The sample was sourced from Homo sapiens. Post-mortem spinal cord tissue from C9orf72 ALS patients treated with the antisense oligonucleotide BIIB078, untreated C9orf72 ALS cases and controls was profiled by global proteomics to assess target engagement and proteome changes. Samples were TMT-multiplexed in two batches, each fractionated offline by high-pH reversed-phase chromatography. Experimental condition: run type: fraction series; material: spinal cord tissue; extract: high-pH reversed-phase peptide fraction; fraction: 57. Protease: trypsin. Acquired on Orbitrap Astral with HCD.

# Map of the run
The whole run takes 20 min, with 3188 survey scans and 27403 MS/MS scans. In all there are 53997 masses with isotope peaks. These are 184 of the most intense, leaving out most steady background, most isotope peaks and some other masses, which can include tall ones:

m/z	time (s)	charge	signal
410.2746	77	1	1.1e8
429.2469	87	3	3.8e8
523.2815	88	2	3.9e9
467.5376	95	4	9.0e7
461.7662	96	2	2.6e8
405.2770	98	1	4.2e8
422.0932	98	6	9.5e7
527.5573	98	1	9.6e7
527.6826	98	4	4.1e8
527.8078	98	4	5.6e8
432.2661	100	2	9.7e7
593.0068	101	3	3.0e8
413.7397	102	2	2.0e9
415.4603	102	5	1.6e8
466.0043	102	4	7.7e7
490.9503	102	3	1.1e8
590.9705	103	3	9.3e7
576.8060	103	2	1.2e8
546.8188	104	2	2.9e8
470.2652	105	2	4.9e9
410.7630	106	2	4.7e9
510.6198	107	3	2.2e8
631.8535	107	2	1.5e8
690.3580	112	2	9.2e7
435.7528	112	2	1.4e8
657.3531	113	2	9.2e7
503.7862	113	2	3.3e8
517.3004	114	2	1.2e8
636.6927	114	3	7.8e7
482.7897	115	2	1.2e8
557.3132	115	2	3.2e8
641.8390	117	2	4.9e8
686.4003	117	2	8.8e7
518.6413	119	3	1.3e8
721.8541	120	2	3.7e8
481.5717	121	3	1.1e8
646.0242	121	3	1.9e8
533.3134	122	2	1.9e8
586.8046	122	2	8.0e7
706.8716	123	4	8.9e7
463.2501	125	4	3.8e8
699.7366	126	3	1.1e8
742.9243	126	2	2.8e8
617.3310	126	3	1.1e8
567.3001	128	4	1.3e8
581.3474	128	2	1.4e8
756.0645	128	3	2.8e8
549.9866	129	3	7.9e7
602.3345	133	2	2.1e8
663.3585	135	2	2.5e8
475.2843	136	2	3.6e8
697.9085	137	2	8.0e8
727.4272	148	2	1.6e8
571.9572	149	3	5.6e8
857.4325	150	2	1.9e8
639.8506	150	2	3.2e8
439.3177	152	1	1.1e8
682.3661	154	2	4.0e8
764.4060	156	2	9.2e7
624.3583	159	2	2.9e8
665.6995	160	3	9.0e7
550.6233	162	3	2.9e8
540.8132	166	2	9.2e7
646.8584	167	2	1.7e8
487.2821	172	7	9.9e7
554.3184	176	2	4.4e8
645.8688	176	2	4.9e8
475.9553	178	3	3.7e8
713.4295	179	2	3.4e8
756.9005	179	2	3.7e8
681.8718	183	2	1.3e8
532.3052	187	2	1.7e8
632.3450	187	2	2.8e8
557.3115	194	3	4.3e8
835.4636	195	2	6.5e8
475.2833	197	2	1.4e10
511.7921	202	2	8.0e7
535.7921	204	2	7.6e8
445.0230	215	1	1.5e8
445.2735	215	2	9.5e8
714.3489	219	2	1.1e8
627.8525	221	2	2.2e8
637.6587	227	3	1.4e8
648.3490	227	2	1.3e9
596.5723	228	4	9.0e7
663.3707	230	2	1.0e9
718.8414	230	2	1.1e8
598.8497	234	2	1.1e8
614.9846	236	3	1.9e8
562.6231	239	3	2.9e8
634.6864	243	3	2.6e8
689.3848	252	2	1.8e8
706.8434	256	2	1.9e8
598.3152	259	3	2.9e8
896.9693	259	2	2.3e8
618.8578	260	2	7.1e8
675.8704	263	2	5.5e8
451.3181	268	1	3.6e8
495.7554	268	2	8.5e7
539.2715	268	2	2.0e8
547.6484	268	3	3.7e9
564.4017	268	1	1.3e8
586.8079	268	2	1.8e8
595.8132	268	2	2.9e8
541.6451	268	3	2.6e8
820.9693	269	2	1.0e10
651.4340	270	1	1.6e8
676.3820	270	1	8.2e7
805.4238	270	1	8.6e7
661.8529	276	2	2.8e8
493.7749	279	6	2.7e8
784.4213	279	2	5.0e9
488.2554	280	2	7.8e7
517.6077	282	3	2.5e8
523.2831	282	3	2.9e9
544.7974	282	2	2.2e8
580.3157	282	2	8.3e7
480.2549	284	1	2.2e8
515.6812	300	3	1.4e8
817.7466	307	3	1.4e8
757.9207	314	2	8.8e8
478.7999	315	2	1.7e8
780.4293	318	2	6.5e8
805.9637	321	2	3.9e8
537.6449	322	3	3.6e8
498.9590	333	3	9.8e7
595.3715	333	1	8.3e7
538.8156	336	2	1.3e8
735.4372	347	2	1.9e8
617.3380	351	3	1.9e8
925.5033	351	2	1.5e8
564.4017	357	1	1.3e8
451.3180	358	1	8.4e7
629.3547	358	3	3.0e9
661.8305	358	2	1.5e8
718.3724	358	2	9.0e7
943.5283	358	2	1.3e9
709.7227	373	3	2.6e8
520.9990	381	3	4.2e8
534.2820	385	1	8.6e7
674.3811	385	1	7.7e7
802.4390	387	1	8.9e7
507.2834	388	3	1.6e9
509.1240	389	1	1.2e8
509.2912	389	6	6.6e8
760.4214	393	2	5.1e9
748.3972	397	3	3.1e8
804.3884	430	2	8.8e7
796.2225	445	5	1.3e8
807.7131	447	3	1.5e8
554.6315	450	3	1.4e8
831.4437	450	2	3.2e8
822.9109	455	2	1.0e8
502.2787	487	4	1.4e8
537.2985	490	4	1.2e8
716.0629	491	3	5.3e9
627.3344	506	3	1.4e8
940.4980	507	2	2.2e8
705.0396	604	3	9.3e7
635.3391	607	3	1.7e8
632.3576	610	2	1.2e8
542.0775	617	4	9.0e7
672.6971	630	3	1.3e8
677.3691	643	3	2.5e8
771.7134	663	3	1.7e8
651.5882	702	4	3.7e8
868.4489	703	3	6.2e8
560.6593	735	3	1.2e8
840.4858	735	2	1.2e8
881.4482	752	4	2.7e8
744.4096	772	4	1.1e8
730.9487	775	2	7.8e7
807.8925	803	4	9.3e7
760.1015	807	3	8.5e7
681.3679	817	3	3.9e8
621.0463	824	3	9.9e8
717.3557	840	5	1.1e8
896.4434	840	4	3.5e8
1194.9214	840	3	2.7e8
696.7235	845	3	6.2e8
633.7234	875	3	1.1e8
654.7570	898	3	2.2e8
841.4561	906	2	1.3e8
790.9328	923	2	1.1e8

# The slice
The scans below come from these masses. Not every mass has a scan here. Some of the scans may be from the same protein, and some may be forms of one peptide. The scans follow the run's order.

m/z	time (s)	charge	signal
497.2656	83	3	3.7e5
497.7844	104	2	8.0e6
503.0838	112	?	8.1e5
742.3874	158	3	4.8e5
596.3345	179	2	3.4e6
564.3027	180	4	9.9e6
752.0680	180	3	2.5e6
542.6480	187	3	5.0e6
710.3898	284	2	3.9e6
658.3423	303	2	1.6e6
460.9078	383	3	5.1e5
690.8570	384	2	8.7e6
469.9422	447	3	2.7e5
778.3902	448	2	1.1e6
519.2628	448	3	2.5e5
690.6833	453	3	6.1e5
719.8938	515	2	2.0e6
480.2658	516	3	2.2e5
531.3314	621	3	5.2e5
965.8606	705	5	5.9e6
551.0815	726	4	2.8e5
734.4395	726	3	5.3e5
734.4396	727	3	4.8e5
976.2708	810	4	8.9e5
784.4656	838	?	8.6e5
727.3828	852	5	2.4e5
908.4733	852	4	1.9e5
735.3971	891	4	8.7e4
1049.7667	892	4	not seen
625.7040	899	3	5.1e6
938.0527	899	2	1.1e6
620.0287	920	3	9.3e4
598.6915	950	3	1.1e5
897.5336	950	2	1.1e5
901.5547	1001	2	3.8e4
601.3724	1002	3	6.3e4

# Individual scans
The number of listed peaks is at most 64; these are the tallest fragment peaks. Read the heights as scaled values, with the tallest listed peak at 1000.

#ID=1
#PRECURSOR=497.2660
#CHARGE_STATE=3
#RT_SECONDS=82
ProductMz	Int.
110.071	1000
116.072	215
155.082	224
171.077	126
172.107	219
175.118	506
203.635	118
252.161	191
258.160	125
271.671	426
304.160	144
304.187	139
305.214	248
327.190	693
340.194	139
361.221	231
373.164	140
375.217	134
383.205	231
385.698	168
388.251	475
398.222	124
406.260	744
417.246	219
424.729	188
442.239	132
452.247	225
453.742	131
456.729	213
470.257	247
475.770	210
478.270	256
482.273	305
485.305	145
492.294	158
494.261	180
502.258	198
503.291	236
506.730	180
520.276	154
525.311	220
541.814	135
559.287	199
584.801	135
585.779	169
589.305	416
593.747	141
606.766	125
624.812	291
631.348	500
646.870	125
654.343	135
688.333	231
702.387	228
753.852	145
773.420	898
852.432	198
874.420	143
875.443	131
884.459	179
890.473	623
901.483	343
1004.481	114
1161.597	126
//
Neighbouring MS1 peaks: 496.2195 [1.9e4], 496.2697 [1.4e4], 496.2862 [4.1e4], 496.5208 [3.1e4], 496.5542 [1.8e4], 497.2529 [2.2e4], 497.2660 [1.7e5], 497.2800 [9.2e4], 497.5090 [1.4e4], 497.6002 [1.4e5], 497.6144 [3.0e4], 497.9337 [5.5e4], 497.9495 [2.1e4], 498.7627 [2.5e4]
Peak identities:
110.071 → immonium H
175.118 → y1
305.214 → tag ion
385.698 → b4-H2O 2+
442.239 → y8-H2O 2+
452.247 → b1
503.291 → y4
525.311 → b2-CH4SO
589.305 → b2
631.348 → y5
702.387 → y6
773.420 → y7
884.459 → y8-NH3
901.483 → y8
Candidates: {"(+304.21)-M(+15.99)HQAAQNTIR": 0.99}
Source protein: BBSome-interacting protein 1 (BBIP1, A8MTZ0)

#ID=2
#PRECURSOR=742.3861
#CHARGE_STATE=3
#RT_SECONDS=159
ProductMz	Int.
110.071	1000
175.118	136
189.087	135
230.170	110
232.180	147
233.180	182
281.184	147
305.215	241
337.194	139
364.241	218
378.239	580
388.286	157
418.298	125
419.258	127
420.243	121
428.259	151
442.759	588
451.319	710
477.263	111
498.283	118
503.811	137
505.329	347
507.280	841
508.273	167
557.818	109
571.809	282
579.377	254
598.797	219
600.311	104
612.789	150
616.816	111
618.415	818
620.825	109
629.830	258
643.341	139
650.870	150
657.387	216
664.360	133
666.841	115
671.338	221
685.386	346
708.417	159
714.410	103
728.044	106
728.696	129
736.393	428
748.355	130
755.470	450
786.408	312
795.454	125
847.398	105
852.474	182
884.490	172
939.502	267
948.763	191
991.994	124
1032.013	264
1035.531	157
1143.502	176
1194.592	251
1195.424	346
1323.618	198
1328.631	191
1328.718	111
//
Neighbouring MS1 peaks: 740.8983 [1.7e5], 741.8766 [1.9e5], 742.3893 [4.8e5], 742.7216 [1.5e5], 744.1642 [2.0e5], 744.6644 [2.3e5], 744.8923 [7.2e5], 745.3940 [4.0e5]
Peak identities:
110.071 → immonium H
305.215 → tag ion
378.239 → b4 2+
418.298 → b1
442.759 → b5 2+
451.319 → y1
498.283 → b6-H2O 2+
505.329 → b2
507.280 → b6 2+
571.809 → b7 2+
579.377 → y2
600.311 → b8 2+
618.415 → b3
708.417 → y3
736.393 → prec-H2O 3+
755.470 → b4
795.454 → y4
852.474 → y5
939.502 → y6
1194.592 → y9-H2O
1323.618 → y10-H2O
Candidates: {"(+304.21)-LSLHEEEGSSGSEQK(+304.21)": 0.99}
Source protein: Ankyrin-3 (ANK3, Q12955)

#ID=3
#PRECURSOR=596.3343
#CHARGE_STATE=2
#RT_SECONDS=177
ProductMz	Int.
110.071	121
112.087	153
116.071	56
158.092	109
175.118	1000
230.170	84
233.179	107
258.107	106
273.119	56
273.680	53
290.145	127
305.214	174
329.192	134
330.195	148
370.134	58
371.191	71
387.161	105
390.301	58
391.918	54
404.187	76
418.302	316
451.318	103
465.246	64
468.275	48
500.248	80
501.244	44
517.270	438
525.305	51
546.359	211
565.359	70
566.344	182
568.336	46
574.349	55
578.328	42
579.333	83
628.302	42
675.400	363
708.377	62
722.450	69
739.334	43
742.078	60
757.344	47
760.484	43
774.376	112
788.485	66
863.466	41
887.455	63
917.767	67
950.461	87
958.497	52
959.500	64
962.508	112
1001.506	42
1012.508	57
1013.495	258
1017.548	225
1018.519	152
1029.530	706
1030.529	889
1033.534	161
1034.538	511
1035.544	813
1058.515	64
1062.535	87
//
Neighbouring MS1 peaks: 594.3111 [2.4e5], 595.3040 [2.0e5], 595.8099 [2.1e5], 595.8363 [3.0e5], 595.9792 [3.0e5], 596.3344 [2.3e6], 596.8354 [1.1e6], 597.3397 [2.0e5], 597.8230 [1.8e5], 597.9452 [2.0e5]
Peak identities:
112.087 → immonium R-NH3
158.092 → y1-NH3
175.118 → y1
273.119 → y2-NH3
290.145 → y2
305.214 → tag ion
371.191 → QEL internal
387.161 → y3-NH3
390.301 → a1
404.187 → y3
418.302 → b1
500.248 → y4-NH3
517.270 → y4
546.359 → b2
628.302 → y5-H2O
675.400 → b3
757.344 → y6-NH3
760.484 → a4
774.376 → y6
788.485 → b4
1017.548 → b6
Candidates: {"(+304.21)-LQELNDR": 0.99}
Source protein: Vimentin (VIM, P08670) (or a close relative)

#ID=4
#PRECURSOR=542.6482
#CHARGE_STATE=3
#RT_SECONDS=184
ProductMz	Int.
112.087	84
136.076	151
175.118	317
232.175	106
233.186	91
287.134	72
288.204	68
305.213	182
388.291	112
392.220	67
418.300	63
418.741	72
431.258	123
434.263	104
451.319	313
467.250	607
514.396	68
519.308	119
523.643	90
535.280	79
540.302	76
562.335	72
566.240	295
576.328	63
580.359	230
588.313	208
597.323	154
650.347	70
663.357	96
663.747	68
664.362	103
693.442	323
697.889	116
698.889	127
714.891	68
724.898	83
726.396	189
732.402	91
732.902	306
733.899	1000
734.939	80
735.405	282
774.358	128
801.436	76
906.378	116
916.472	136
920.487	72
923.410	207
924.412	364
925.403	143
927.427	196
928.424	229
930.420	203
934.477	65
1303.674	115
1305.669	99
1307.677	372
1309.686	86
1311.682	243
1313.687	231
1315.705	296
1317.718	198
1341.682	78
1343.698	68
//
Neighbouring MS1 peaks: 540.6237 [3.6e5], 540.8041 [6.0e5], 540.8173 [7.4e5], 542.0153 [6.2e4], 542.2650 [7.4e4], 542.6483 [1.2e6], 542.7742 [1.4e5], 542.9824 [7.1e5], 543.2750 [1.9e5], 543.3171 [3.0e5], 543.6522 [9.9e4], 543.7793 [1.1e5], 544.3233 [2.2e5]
Peak identities:
112.087 → immonium R-NH3
305.213 → tag ion
418.300 → b1
451.319 → y1
467.250 → b5 2+
540.302 → y6 2+
580.359 → y2
588.313 → b7 2+
693.442 → y3
801.436 → b4-NH3
916.472 → b5-NH3
Candidates: {"(+304.21)-LERDDLEK(+304.21)": 0.99}
Source protein: Spectrin alpha chain, erythrocytic 1 (SPTA1, P02549)

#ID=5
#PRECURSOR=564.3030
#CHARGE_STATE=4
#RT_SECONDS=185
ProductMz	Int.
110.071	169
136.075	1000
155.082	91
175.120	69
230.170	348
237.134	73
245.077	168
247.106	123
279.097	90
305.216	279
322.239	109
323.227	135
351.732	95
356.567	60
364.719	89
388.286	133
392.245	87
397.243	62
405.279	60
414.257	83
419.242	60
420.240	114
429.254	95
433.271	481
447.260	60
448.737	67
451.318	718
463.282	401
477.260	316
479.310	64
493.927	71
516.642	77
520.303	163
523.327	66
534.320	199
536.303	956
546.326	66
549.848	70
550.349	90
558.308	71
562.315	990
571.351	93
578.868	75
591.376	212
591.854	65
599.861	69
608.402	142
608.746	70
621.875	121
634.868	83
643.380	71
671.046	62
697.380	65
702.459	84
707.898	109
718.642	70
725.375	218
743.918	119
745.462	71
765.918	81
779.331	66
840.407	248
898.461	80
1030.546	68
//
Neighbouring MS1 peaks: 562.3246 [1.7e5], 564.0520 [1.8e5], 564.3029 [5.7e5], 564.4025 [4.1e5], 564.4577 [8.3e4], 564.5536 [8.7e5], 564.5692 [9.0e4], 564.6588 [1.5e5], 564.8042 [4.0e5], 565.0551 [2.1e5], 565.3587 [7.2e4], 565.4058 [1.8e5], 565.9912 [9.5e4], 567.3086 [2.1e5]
Peak identities:
110.071 → immonium H
136.075 → immonium Y
155.082 → GP internal
237.134 → VH internal
245.077 → DE internal
279.097 → YD internal
364.719 → y3-NH3 2+
397.243 → PSIV internal
405.279 → a1
414.257 → y4-NH3 2+
429.254 → y9 3+
433.271 → b1
451.318 → y1
479.310 → y5 2+
534.320 → a2
562.315 → b2
571.351 → y7 2+
591.376 → y2-NH3
599.861 → y8 2+
608.402 → y2
634.868 → y9-NH3 2+
643.380 → y9 2+
697.380 → a3
707.898 → y10 2+
725.375 → b3
745.462 → y3
840.407 → b4
Candidates: {"(+304.21)-QEYDESGPSIVHR(+0.98)K(+304.21)": 0.90}
Source protein: Actin, cytoplasmic 2 (ACTG1, P63261) (or a close relative)

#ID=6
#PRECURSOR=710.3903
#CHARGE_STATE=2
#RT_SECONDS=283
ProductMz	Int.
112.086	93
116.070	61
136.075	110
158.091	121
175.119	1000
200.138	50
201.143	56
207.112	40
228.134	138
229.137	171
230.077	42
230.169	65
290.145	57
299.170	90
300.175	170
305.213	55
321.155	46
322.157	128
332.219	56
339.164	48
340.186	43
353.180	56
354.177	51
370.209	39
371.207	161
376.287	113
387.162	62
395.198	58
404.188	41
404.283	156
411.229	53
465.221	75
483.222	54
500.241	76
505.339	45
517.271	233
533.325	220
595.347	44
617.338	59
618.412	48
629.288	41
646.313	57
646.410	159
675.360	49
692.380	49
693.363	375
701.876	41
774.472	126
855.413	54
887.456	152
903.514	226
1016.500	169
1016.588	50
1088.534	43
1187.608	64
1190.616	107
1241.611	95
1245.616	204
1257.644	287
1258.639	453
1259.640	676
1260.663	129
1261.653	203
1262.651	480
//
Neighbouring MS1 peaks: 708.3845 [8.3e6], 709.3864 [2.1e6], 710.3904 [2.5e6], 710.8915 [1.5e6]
Compared with scan 3, this peptide measures about 228.11 Da heavier. Shared peaks include that scan's y1, y2, y3 and y4. Moved by the same mass: scan 3's b1 to 646.410 (b3 here), b2 to 774.472 (b4 here), b3 to 903.514 (b5 here), b4 to 1016.588 (b6 here).
Peak identities:
112.086 → immonium R-NH3
158.091 → y1-NH3
175.119 → y1
290.145 → y2
305.213 → tag ion
376.287 → a1
387.162 → y3-NH3
404.188 → y3
404.283 → b1
500.241 → y4-NH3
517.271 → y4
533.325 → b2
618.412 → a3
629.288 → y5-NH3
646.313 → y5
646.410 → b3
701.876 → prec-NH3 2+
774.472 → b4
887.456 → y7
903.514 → b5
1016.500 → y8
1016.588 → b6
Candidates: {"(+304.21)-VELQELNDR": 0.99}
Source protein: Vimentin (VIM, P08670) (or a close relative)

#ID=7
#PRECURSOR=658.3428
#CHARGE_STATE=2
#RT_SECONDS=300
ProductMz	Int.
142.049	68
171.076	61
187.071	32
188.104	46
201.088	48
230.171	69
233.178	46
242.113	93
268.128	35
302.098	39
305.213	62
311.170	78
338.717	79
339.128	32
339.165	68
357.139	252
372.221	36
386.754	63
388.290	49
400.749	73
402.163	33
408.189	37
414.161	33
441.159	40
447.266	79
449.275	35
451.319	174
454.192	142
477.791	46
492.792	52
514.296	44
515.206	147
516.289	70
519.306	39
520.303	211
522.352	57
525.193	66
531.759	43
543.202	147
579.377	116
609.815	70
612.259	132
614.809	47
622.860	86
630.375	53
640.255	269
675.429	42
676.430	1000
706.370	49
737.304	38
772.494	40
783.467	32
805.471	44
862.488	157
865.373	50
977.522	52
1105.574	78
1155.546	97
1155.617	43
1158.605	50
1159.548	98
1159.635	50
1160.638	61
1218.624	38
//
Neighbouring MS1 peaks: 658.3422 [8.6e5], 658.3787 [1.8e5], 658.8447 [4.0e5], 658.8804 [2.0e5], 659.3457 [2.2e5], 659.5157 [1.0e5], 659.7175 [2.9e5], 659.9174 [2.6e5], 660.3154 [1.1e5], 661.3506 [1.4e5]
Peak identities: none made
Candidates: no confident match

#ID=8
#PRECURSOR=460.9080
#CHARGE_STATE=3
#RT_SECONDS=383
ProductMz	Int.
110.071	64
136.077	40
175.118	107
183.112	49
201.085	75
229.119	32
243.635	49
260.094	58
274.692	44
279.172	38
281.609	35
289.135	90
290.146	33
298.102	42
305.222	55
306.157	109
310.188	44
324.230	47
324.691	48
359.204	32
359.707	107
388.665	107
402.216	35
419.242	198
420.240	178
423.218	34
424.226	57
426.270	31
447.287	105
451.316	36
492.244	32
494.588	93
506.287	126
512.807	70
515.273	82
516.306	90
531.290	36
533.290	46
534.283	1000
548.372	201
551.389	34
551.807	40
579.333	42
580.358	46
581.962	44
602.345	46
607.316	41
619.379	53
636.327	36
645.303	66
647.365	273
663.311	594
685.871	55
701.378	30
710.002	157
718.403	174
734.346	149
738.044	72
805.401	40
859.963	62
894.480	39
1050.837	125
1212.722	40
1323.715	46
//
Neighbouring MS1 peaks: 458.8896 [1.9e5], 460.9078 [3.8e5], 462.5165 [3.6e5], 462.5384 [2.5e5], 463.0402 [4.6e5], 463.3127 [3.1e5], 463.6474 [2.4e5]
Peak identities:
175.118 → y1
201.085 → AE internal
229.119 → DI internal
289.135 → y2-NH3
306.157 → y2
402.216 → y3-NH3
419.242 → y3
420.240 → b1
506.287 → a2
534.283 → b2
645.303 → y5-H2O
647.365 → b3
663.311 → y5
701.378 → b4-NH3
718.403 → b4
734.346 → y6
Candidates: {"(+304.21)-DNLAEDIMR": 0.99}
Source protein: Vimentin (VIM, P08670)

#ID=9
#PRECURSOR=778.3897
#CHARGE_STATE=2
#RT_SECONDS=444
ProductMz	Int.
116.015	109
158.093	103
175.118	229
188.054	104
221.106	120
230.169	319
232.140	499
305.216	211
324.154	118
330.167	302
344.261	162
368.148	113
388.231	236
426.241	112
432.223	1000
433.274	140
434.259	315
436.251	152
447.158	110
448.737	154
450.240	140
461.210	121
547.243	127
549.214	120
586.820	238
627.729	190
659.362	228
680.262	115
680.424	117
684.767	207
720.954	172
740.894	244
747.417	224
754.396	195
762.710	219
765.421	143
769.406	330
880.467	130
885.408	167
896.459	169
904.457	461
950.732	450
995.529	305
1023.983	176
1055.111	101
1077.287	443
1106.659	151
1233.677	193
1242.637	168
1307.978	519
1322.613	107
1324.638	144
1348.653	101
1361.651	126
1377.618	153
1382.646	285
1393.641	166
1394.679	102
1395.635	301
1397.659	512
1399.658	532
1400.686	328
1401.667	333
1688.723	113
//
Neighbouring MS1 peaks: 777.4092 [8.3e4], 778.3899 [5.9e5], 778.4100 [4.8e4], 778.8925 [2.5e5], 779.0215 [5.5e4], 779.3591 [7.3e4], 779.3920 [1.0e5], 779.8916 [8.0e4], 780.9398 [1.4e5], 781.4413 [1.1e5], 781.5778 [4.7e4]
Peak identities:
158.093 → y1-NH3
175.118 → y1
232.140 → y2
330.167 → SEI internal
432.223 → y4
436.251 → b1
547.243 → y5
747.417 → b4-H2O
765.421 → b4
896.459 → b5
904.457 → y8
1324.638 → b9
Candidates: {"(+304.21)-MSEIMIDAEGR": 0.99}
Source protein: Dipeptidyl peptidase 8 (DPP8, Q6V1X1)

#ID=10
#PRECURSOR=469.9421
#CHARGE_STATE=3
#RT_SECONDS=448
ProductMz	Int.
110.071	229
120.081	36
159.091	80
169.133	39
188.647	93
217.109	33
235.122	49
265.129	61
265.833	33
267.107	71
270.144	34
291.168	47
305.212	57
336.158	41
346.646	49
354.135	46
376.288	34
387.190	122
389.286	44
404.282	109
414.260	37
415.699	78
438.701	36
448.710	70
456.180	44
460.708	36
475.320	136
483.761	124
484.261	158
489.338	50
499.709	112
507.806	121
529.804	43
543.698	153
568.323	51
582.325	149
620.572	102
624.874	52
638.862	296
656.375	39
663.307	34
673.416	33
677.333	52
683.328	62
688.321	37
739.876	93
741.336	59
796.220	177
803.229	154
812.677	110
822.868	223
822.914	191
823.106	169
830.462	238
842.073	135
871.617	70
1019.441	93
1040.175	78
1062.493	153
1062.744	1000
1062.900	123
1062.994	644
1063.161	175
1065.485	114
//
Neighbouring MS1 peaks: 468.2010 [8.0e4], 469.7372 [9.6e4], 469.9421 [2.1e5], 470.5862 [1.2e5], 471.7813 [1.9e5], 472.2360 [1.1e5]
Peak identities:
110.071 → immonium H
305.212 → tag ion
376.288 → a1
404.282 → b1
475.320 → b2
484.261 → b6 2+
582.325 → b8 2+
638.862 → b9 2+
830.462 → b5
Candidates: {"(+304.21)-VAPEEHPVLL": 0.98}
Source protein: Actin, cytoplasmic 2 (ACTG1, P63261) (or a close relative)

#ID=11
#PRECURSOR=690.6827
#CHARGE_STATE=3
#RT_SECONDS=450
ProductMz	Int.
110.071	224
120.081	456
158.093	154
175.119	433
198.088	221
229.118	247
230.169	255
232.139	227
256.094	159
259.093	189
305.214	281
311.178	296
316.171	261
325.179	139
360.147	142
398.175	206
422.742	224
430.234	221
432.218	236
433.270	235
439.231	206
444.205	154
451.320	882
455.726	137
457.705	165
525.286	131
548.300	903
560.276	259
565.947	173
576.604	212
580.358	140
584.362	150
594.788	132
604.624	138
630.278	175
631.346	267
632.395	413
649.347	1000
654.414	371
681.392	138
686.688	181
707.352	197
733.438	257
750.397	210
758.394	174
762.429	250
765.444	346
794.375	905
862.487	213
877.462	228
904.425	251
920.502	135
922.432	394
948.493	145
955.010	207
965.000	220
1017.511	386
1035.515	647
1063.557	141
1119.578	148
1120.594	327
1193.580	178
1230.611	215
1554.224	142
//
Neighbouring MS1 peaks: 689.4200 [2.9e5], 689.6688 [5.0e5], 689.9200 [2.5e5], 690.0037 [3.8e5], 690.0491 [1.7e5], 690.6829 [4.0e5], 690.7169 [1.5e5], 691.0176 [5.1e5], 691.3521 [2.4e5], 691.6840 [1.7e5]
Peak identities:
120.081 → immonium F
158.093 → y1-NH3
175.119 → y1
229.118 → LD internal
305.214 → tag ion
432.218 → y3
433.270 → b1
548.300 → b2
560.276 → y4
631.346 → b3-H2O
649.347 → b3
707.352 → y5
762.429 → b4
794.375 → y6
877.462 → b5
904.425 → y7-H2O
920.502 → a6
922.432 → y7
948.493 → b6
1017.511 → b7-H2O
1035.515 → b7
1193.580 → y10
Candidates: {"(+304.21)-QDTLDASLQSFQQER": 0.99}
Source protein: Spectrin alpha chain, erythrocytic 1 (SPTA1, P02549)

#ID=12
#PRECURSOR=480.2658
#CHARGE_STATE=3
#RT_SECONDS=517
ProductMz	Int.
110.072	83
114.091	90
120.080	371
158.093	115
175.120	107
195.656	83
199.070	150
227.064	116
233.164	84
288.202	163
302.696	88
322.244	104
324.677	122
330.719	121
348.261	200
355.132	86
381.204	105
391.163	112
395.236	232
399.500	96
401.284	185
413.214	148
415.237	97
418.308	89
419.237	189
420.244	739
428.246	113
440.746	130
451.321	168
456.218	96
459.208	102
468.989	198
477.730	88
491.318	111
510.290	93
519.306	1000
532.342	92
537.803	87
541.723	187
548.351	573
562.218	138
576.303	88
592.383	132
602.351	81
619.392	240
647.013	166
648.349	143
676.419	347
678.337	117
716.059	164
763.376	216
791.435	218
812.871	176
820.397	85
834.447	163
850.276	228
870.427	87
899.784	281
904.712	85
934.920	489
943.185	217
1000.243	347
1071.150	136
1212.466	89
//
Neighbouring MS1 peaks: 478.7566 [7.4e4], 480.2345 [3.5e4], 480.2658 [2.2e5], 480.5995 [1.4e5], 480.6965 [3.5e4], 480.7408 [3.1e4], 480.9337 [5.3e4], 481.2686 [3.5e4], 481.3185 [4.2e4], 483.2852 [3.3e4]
Peak identities:
120.080 → immonium F
158.093 → y1-NH3
175.120 → y1
288.202 → y2
401.284 → y3
420.244 → b1
491.318 → a2
519.306 → b2
548.351 → y4
619.392 → y5
648.349 → b3
676.419 → y6
763.376 → b4
791.435 → y7
820.397 → b5
Candidates: {"(+304.21)-DVEDGAFLLR": 0.99}
Source protein: Sickle tail protein homolog (KIAA1217, Q5T5P2)

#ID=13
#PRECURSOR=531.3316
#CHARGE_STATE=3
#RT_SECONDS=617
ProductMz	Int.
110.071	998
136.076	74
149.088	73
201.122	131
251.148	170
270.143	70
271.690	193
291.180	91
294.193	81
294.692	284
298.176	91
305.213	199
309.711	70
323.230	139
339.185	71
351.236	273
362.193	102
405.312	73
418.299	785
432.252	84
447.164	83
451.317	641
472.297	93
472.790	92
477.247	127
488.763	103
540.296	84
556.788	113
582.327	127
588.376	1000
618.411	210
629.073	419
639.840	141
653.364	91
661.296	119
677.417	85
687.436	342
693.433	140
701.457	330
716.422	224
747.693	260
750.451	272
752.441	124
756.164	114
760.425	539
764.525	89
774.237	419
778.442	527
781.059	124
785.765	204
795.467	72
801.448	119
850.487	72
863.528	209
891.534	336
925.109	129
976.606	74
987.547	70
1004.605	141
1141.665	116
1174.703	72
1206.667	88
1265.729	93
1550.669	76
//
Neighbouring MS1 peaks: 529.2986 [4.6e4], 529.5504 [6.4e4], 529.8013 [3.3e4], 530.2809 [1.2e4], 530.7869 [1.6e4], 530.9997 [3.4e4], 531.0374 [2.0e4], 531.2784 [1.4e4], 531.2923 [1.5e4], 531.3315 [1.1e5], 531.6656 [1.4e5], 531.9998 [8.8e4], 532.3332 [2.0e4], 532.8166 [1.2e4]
Peak identities:
110.071 → immonium H
201.122 → LS internal
251.148 → LH internal
294.692 → y2 2+
305.213 → tag ion
351.236 → y3 2+
418.299 → b1
451.317 → y1
588.376 → y2
618.411 → b3
701.457 → y3
750.451 → a4
760.425 → b4-H2O
778.442 → b4
863.528 → a5
891.534 → b5
1004.605 → b6
1141.665 → b7
1174.703 → y7
Candidates: {"(+304.21)-LLSC(+57.02)LLHK(+304.21)": 0.99}
Source protein: Zinc finger FYVE domain-containing protein 26 (ZFYVE26, Q68DK2)

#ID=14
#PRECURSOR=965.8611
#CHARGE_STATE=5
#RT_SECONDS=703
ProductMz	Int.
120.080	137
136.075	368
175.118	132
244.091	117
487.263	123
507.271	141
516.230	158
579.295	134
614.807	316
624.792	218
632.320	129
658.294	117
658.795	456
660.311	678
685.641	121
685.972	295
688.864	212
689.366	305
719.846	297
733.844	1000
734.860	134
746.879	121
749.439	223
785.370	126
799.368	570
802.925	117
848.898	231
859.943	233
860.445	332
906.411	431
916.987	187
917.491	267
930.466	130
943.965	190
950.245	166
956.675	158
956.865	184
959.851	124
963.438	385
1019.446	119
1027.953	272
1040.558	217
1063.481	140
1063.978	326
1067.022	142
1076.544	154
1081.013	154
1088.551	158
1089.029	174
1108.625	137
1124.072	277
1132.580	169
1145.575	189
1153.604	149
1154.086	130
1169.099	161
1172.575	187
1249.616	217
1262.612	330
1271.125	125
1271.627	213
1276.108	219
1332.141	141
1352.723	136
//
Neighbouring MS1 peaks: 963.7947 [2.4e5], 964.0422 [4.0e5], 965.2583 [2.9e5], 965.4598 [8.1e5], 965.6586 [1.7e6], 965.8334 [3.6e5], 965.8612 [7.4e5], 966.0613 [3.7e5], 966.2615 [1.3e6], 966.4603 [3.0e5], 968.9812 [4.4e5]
Peak identities: none made
Candidates: no confident match

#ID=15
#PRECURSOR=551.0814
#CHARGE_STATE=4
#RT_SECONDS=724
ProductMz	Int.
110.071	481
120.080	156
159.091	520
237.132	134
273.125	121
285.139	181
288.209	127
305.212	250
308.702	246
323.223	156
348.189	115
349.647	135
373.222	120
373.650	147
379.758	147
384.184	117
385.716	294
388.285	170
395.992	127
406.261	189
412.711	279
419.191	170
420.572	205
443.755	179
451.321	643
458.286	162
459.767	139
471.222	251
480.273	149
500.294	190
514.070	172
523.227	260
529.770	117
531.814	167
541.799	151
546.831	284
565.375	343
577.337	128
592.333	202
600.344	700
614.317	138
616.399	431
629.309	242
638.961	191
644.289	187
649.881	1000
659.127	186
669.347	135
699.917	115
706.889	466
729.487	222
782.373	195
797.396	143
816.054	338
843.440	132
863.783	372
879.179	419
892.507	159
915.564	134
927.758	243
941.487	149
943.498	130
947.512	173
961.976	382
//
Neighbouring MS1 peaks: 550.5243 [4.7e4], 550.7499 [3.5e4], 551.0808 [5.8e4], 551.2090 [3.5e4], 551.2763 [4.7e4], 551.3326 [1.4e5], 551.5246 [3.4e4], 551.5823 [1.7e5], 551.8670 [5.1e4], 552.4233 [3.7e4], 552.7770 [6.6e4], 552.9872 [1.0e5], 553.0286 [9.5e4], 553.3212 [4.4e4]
Peak identities:
110.071 → immonium H
120.080 → immonium F
159.091 → immonium W
305.212 → tag ion
406.261 → b1
451.321 → y1
546.831 → prec-NH3 4+
600.344 → b7 2+
616.399 → b3
649.881 → b8 2+
729.487 → b4
915.564 → b5
Candidates: {"(+304.21)-TPIIWFHVVPAANK(+304.21)": 0.99}
Source protein: Partitioning defective 3 homolog (PARD3, Q8TEW0)

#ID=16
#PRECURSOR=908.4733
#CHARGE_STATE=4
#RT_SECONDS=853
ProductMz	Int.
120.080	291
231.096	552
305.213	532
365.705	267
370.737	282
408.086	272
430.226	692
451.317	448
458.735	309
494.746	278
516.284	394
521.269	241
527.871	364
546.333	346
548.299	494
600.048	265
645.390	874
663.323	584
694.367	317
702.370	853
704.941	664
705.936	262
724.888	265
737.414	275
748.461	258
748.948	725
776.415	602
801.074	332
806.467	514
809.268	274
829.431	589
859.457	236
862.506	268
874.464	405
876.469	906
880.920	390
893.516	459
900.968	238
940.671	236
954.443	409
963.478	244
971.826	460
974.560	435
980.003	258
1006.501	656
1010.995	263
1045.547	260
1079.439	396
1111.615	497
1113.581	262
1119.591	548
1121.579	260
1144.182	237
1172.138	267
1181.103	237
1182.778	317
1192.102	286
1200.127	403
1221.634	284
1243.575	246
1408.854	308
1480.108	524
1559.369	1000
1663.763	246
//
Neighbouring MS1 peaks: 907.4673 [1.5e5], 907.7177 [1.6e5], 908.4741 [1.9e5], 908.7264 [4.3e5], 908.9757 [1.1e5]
Peak identities:
305.213 → tag ion
451.317 → y1
548.299 → b2
663.323 → b3
704.941 → y7 2+
748.461 → y8 2+
776.415 → b4
859.457 → b5-H2O
862.506 → y10 2+
1006.501 → b6
1119.591 → b7
1182.778 → y5
1200.127 → y16 2+
1408.854 → y7
Candidates: {"(+304.21)-NEDLTELLNGMDEELDSPEELGK(+304.21)K(+304.21)": 0.90}
Source protein: Ankyrin-3 (ANK3, Q12955)

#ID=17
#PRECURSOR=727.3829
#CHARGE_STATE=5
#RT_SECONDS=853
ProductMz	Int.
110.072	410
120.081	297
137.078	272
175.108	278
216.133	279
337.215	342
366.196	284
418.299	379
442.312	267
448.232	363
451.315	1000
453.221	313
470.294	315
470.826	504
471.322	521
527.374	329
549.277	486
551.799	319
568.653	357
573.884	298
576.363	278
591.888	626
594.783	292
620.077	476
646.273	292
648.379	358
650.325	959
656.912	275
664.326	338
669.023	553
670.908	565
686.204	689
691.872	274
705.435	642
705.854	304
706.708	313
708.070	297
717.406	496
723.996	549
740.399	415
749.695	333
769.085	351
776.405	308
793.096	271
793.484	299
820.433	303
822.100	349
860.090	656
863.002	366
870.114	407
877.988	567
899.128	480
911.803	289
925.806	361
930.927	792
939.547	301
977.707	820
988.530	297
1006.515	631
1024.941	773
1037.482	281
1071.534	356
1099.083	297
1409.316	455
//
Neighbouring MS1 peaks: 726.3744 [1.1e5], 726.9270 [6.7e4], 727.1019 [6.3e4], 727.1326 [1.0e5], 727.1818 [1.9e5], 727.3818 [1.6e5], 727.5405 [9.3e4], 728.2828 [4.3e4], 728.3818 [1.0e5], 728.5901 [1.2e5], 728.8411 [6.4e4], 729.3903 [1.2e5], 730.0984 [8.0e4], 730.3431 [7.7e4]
Peak identities:
442.312 → y2 2+
451.315 → y1
470.294 → y7 3+
470.826 → y3 2+
527.374 → y4 2+
591.888 → y5 2+
776.405 → b4
1006.515 → b6
1071.534 → y23 3+
Candidates: {"(+304.21)-NEDLTELLNGMDEELDSPEELGK(+304.21)K(+304.21) picked at isotope +2": 0.75}
Source protein: Ankyrin-3 (ANK3, Q12955), if the peptide is right

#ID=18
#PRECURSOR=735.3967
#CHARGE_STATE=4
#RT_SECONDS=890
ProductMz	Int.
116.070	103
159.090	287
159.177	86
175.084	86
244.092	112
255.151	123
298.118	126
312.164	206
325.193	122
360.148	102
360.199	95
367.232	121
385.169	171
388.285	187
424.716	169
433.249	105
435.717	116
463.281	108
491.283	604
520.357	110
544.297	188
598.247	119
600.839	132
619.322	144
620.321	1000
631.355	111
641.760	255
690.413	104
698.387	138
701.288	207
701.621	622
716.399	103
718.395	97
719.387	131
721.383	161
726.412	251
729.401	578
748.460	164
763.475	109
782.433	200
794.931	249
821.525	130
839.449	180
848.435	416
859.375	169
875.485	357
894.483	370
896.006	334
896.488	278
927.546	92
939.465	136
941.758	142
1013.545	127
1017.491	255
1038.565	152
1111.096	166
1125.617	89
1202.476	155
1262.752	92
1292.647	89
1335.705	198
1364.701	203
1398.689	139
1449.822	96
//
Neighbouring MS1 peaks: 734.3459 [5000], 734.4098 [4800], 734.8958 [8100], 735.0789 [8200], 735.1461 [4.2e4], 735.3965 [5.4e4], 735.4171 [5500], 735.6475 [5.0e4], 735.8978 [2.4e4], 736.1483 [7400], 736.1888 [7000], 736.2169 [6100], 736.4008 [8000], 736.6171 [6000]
Peak identities:
159.090 → immonium W
435.717 → y7-H2O 2+
463.281 → a2
491.283 → b2
620.321 → b3
716.399 → y9-H2O 2+
719.387 → b4
839.449 → y11 2+
848.435 → b5
896.006 → y12 2+
1017.491 → y8
Candidates: {"(+304.21)-ADEVEWILDLK(+304.21)EEENELVR picked at isotope +1": 0.90}
Source protein: Zinc finger FYVE domain-containing protein 26 (ZFYVE26, Q68DK2)

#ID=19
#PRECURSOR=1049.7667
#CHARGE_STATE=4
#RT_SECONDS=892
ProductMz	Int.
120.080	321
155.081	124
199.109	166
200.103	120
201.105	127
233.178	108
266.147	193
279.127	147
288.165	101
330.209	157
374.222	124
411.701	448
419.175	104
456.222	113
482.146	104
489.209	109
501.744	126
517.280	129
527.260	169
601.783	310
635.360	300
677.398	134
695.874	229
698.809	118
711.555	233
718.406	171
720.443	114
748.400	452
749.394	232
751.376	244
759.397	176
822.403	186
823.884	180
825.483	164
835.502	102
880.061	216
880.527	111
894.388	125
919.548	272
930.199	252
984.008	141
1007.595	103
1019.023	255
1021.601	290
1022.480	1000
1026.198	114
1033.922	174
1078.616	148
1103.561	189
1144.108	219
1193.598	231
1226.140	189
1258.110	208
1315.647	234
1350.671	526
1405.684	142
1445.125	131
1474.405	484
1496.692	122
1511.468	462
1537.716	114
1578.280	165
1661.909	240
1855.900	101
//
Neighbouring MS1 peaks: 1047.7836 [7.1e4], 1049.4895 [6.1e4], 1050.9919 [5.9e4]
Peak identities:
120.080 → immonium F
695.874 → y10-H2O 2+
748.400 → y11 2+
751.376 → b4
822.403 → b5
919.548 → y5
1019.023 → y16 2+
1022.480 → b7
1193.598 → y19 2+
1258.110 → y20 2+
1405.684 → y23-NH3 2+
1578.280 → y26-NH3 2+
Candidates: {"(+304.21)-ADMEAEAPTFQALEDFSAELIDSGHHASPEIEK(+304.21) picked at isotope +2": 0.70}
Source protein: Spectrin alpha chain, erythrocytic 1 (SPTA1, P02549), if the peptide is right

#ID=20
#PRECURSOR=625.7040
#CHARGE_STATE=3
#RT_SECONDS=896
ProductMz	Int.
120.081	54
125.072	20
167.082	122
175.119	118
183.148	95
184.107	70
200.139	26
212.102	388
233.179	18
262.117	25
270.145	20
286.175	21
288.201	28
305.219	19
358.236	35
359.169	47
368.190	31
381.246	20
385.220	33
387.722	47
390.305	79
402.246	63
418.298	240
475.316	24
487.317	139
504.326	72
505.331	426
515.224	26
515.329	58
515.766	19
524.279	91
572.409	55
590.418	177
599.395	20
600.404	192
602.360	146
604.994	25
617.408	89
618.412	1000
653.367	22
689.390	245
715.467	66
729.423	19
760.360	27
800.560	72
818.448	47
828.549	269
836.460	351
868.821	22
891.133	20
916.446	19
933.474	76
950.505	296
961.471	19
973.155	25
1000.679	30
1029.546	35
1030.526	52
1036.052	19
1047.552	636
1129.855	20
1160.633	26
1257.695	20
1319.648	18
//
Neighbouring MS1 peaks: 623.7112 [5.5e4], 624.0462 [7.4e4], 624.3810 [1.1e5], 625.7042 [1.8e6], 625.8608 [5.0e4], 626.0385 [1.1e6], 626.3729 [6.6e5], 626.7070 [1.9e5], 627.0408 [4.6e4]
Peak identities:
120.081 → immonium F
175.119 → y1
184.107 → PN-CO internal
212.102 → PN internal
262.117 → NF internal
288.201 → y2
359.169 → PNF internal
385.220 → y3-NH3
390.305 → a1
402.246 → y3
418.298 → b1
487.317 → b2-H2O
505.331 → b2
515.329 → y4
515.766 → y9-NH3 2+
524.279 → y9 2+
590.418 → a3
600.404 → b3-H2O
602.360 → y5
618.412 → b3
689.390 → y6
715.467 → b4
800.560 → a5
818.448 → y7-H2O
828.549 → b5
836.460 → y7
933.474 → y8-NH3
950.505 → y8
1029.546 → y9-H2O
1030.526 → y9-NH3
1047.552 → y9
1160.633 → y10
1257.695 → y11
Candidates: {"(+304.21)-ISLPLPNFSSLNLR": 0.99}
Source protein: Vimentin (VIM, P08670)

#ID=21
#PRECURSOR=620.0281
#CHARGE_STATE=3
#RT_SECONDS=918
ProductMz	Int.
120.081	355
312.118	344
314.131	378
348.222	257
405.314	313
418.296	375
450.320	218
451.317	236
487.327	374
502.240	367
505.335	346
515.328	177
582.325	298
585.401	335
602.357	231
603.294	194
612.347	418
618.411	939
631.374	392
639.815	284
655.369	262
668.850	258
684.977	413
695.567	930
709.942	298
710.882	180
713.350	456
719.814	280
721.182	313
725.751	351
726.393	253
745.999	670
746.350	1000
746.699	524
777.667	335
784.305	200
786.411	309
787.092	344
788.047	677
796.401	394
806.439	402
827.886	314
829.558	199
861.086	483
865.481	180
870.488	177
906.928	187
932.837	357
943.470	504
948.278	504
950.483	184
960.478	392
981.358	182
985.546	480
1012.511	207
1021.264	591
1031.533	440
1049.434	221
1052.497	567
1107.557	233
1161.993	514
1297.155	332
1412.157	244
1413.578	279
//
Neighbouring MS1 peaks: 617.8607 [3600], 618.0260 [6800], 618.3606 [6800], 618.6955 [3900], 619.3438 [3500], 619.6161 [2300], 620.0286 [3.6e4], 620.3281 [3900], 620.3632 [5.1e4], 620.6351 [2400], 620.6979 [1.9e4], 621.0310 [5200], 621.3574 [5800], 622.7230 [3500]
Peak identities:
120.081 → immonium F
418.296 → b1
515.328 → y4
602.357 → y5
618.411 → b3
1012.511 → y9-H2O
Candidates: {"(+304.21)-ISLPLPN(-17.03)FSSLNLR": 0.35}
Source protein: Vimentin (VIM, P08670), if the peptide is right

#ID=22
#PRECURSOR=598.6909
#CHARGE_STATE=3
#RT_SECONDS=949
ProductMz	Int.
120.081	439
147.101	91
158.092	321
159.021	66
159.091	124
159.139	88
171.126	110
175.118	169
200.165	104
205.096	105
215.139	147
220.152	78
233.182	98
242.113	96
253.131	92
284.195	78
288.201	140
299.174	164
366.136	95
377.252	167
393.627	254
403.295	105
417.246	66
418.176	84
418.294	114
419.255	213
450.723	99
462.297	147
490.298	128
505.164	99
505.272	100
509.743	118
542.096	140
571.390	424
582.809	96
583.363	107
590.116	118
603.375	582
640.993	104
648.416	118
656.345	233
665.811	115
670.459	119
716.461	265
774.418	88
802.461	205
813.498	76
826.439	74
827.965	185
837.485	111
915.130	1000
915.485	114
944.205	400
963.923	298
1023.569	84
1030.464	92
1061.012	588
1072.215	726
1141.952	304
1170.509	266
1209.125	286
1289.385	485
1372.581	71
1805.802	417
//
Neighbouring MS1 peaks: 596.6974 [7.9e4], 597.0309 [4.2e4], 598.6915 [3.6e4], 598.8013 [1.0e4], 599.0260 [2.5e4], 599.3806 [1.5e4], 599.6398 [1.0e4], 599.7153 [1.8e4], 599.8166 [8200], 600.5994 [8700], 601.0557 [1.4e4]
Peak identities:
120.081 → immonium F
158.092 → y1-NH3
175.118 → y1
284.195 → GIL internal
288.201 → y2
377.252 → y7-H2O 2+
418.176 → C(+57.02)TVG internal
419.255 → b2
462.297 → a3
571.390 → y5
603.375 → b4
670.459 → y6
716.461 → b5
Candidates: {"(+304.21)-GGALLFC(+57.02)TVGILLR": 0.99}
Source protein: ATP-dependent RNA helicase DHX30 (DHX30, Q7L2E3)

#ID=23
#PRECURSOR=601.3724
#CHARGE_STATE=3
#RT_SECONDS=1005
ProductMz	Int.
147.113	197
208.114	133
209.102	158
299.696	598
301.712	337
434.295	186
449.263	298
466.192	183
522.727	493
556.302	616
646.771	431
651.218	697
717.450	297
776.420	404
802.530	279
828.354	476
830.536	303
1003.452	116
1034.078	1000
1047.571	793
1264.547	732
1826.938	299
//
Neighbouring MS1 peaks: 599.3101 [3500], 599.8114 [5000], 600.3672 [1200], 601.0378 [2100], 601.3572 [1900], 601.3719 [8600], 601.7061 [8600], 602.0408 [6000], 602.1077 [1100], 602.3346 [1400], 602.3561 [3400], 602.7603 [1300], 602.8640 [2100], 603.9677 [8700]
Peak identities:
299.696 → y2 2+
434.295 → y1-NH3
717.450 → b4
802.530 → a5
830.536 → b5
Candidates: {"(+304.21)-AILDLVQFFK(+304.21)": 0.90}
Source protein: Glutamate receptor ionotropic, kainate 2 (GRIK2, Q13002)

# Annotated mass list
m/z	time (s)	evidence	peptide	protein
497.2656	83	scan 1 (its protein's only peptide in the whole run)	(+304.21)-M(+15.99)HQAAQNTIR	BBIP1 (rests on one peptide)
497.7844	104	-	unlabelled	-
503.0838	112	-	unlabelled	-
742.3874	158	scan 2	(+304.21)-LSLHEEEGSSGSEQK(+304.21)	ANK3
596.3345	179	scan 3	(+304.21)-LQELNDR	VIM (or a close relative)
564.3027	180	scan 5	(+304.21)-QEYDESGPSIVHR(+0.98)K(+304.21)	ACTG1 (or a close relative)
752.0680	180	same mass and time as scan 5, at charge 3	(+304.21)-QEYDESGPSIVHR(+0.98)K(+304.21)	ACTG1 (or a close relative)
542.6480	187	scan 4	(+304.21)-LERDDLEK(+304.21)	SPTA1
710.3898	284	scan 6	(+304.21)-VELQELNDR	VIM (or a close relative)
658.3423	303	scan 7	unlabelled	-
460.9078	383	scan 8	(+304.21)-DNLAEDIMR	VIM
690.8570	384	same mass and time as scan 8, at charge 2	(+304.21)-DNLAEDIMR	VIM
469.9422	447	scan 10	(+304.21)-VAPEEHPVLL	ACTG1 (or a close relative)
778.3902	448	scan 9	(+304.21)-MSEIMIDAEGR	DPP8
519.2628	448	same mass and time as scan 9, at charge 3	(+304.21)-MSEIMIDAEGR	DPP8
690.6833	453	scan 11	(+304.21)-QDTLDASLQSFQQER	SPTA1
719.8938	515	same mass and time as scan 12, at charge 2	(+304.21)-DVEDGAFLLR	KIAA1217
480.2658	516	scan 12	(+304.21)-DVEDGAFLLR	KIAA1217
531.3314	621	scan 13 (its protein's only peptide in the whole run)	(+304.21)-LLSC(+57.02)LLHK(+304.21)	ZFYVE26 (rests on one peptide)
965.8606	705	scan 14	unlabelled	-
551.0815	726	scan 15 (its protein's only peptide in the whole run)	(+304.21)-TPIIWFHVVPAANK(+304.21)	PARD3 (rests on one peptide)
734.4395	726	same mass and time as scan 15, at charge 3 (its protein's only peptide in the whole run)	(+304.21)-TPIIWFHVVPAANK(+304.21)	PARD3 (rests on one peptide)
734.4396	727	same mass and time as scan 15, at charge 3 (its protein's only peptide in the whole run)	(+304.21)-TPIIWFHVVPAANK(+304.21)	PARD3 (rests on one peptide)
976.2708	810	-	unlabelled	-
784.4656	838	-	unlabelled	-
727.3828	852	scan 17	(+304.21)-NEDLTELLNGMDEELDSPEELGK(+304.21)K(+304.21) picked at isotope +2 (uncertain)	ANK3, if the peptide is right
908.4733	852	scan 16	(+304.21)-NEDLTELLNGMDEELDSPEELGK(+304.21)K(+304.21)	ANK3
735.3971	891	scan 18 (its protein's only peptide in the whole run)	(+304.21)-ADEVEWILDLK(+304.21)EEENELVR picked at isotope +1	ZFYVE26 (rests on one peptide)
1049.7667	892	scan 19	(+304.21)-ADMEAEAPTFQALEDFSAELIDSGHHASPEIEK(+304.21) picked at isotope +2 (uncertain)	SPTA1, if the peptide is right
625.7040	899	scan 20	(+304.21)-ISLPLPNFSSLNLR	VIM
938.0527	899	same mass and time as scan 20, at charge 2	(+304.21)-ISLPLPNFSSLNLR	VIM
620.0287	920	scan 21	(+304.21)-ISLPLPN(-17.03)FSSLNLR (only a guess)	VIM, if the peptide is right
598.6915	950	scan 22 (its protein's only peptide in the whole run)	(+304.21)-GGALLFC(+57.02)TVGILLR	DHX30 (rests on one peptide)
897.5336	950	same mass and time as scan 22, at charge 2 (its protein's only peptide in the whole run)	(+304.21)-GGALLFC(+57.02)TVGILLR	DHX30 (rests on one peptide)
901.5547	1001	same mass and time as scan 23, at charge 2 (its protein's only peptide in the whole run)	(+304.21)-AILDLVQFFK(+304.21)	GRIK2 (rests on one peptide)
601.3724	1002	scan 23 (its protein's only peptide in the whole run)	(+304.21)-AILDLVQFFK(+304.21)	GRIK2 (rests on one peptide)

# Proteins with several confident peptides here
- Scans 2 and 16: 2 peptides of Ankyrin-3 (ANK3, Q12955). These scans cover residues 1097-1120 and 4341-4355 of its 4377 residues. Scan 17 may belong here too.
- Scans 3, 6, 8 and 20: 4 peptides of Vimentin (VIM, P08670). These scans cover residues 105-113, 176-184 and 411-424 of its 466 residues. 2 of the peptides could also come from a close relative. Scan 21 may belong here too.
- Scans 4 and 11: 2 peptides of Spectrin alpha chain, erythrocytic 1 (SPTA1, P02549). These scans cover residues 1375-1382 and 1970-1984 of its 2419 residues. Scan 19 may belong here too.
- Scans 5 and 10: 2 peptides of Actin, cytoplasmic 2 (ACTG1, P63261). These scans cover residues 96-105 and 360-373 of its 375 residues. Each could also come from a close relative.
- Scans 13 and 18: 2 peptides of Zinc finger FYVE domain-containing protein 26 (ZFYVE26, Q68DK2). These scans cover residues 259-266 and 1905-1923 of its 2539 residues.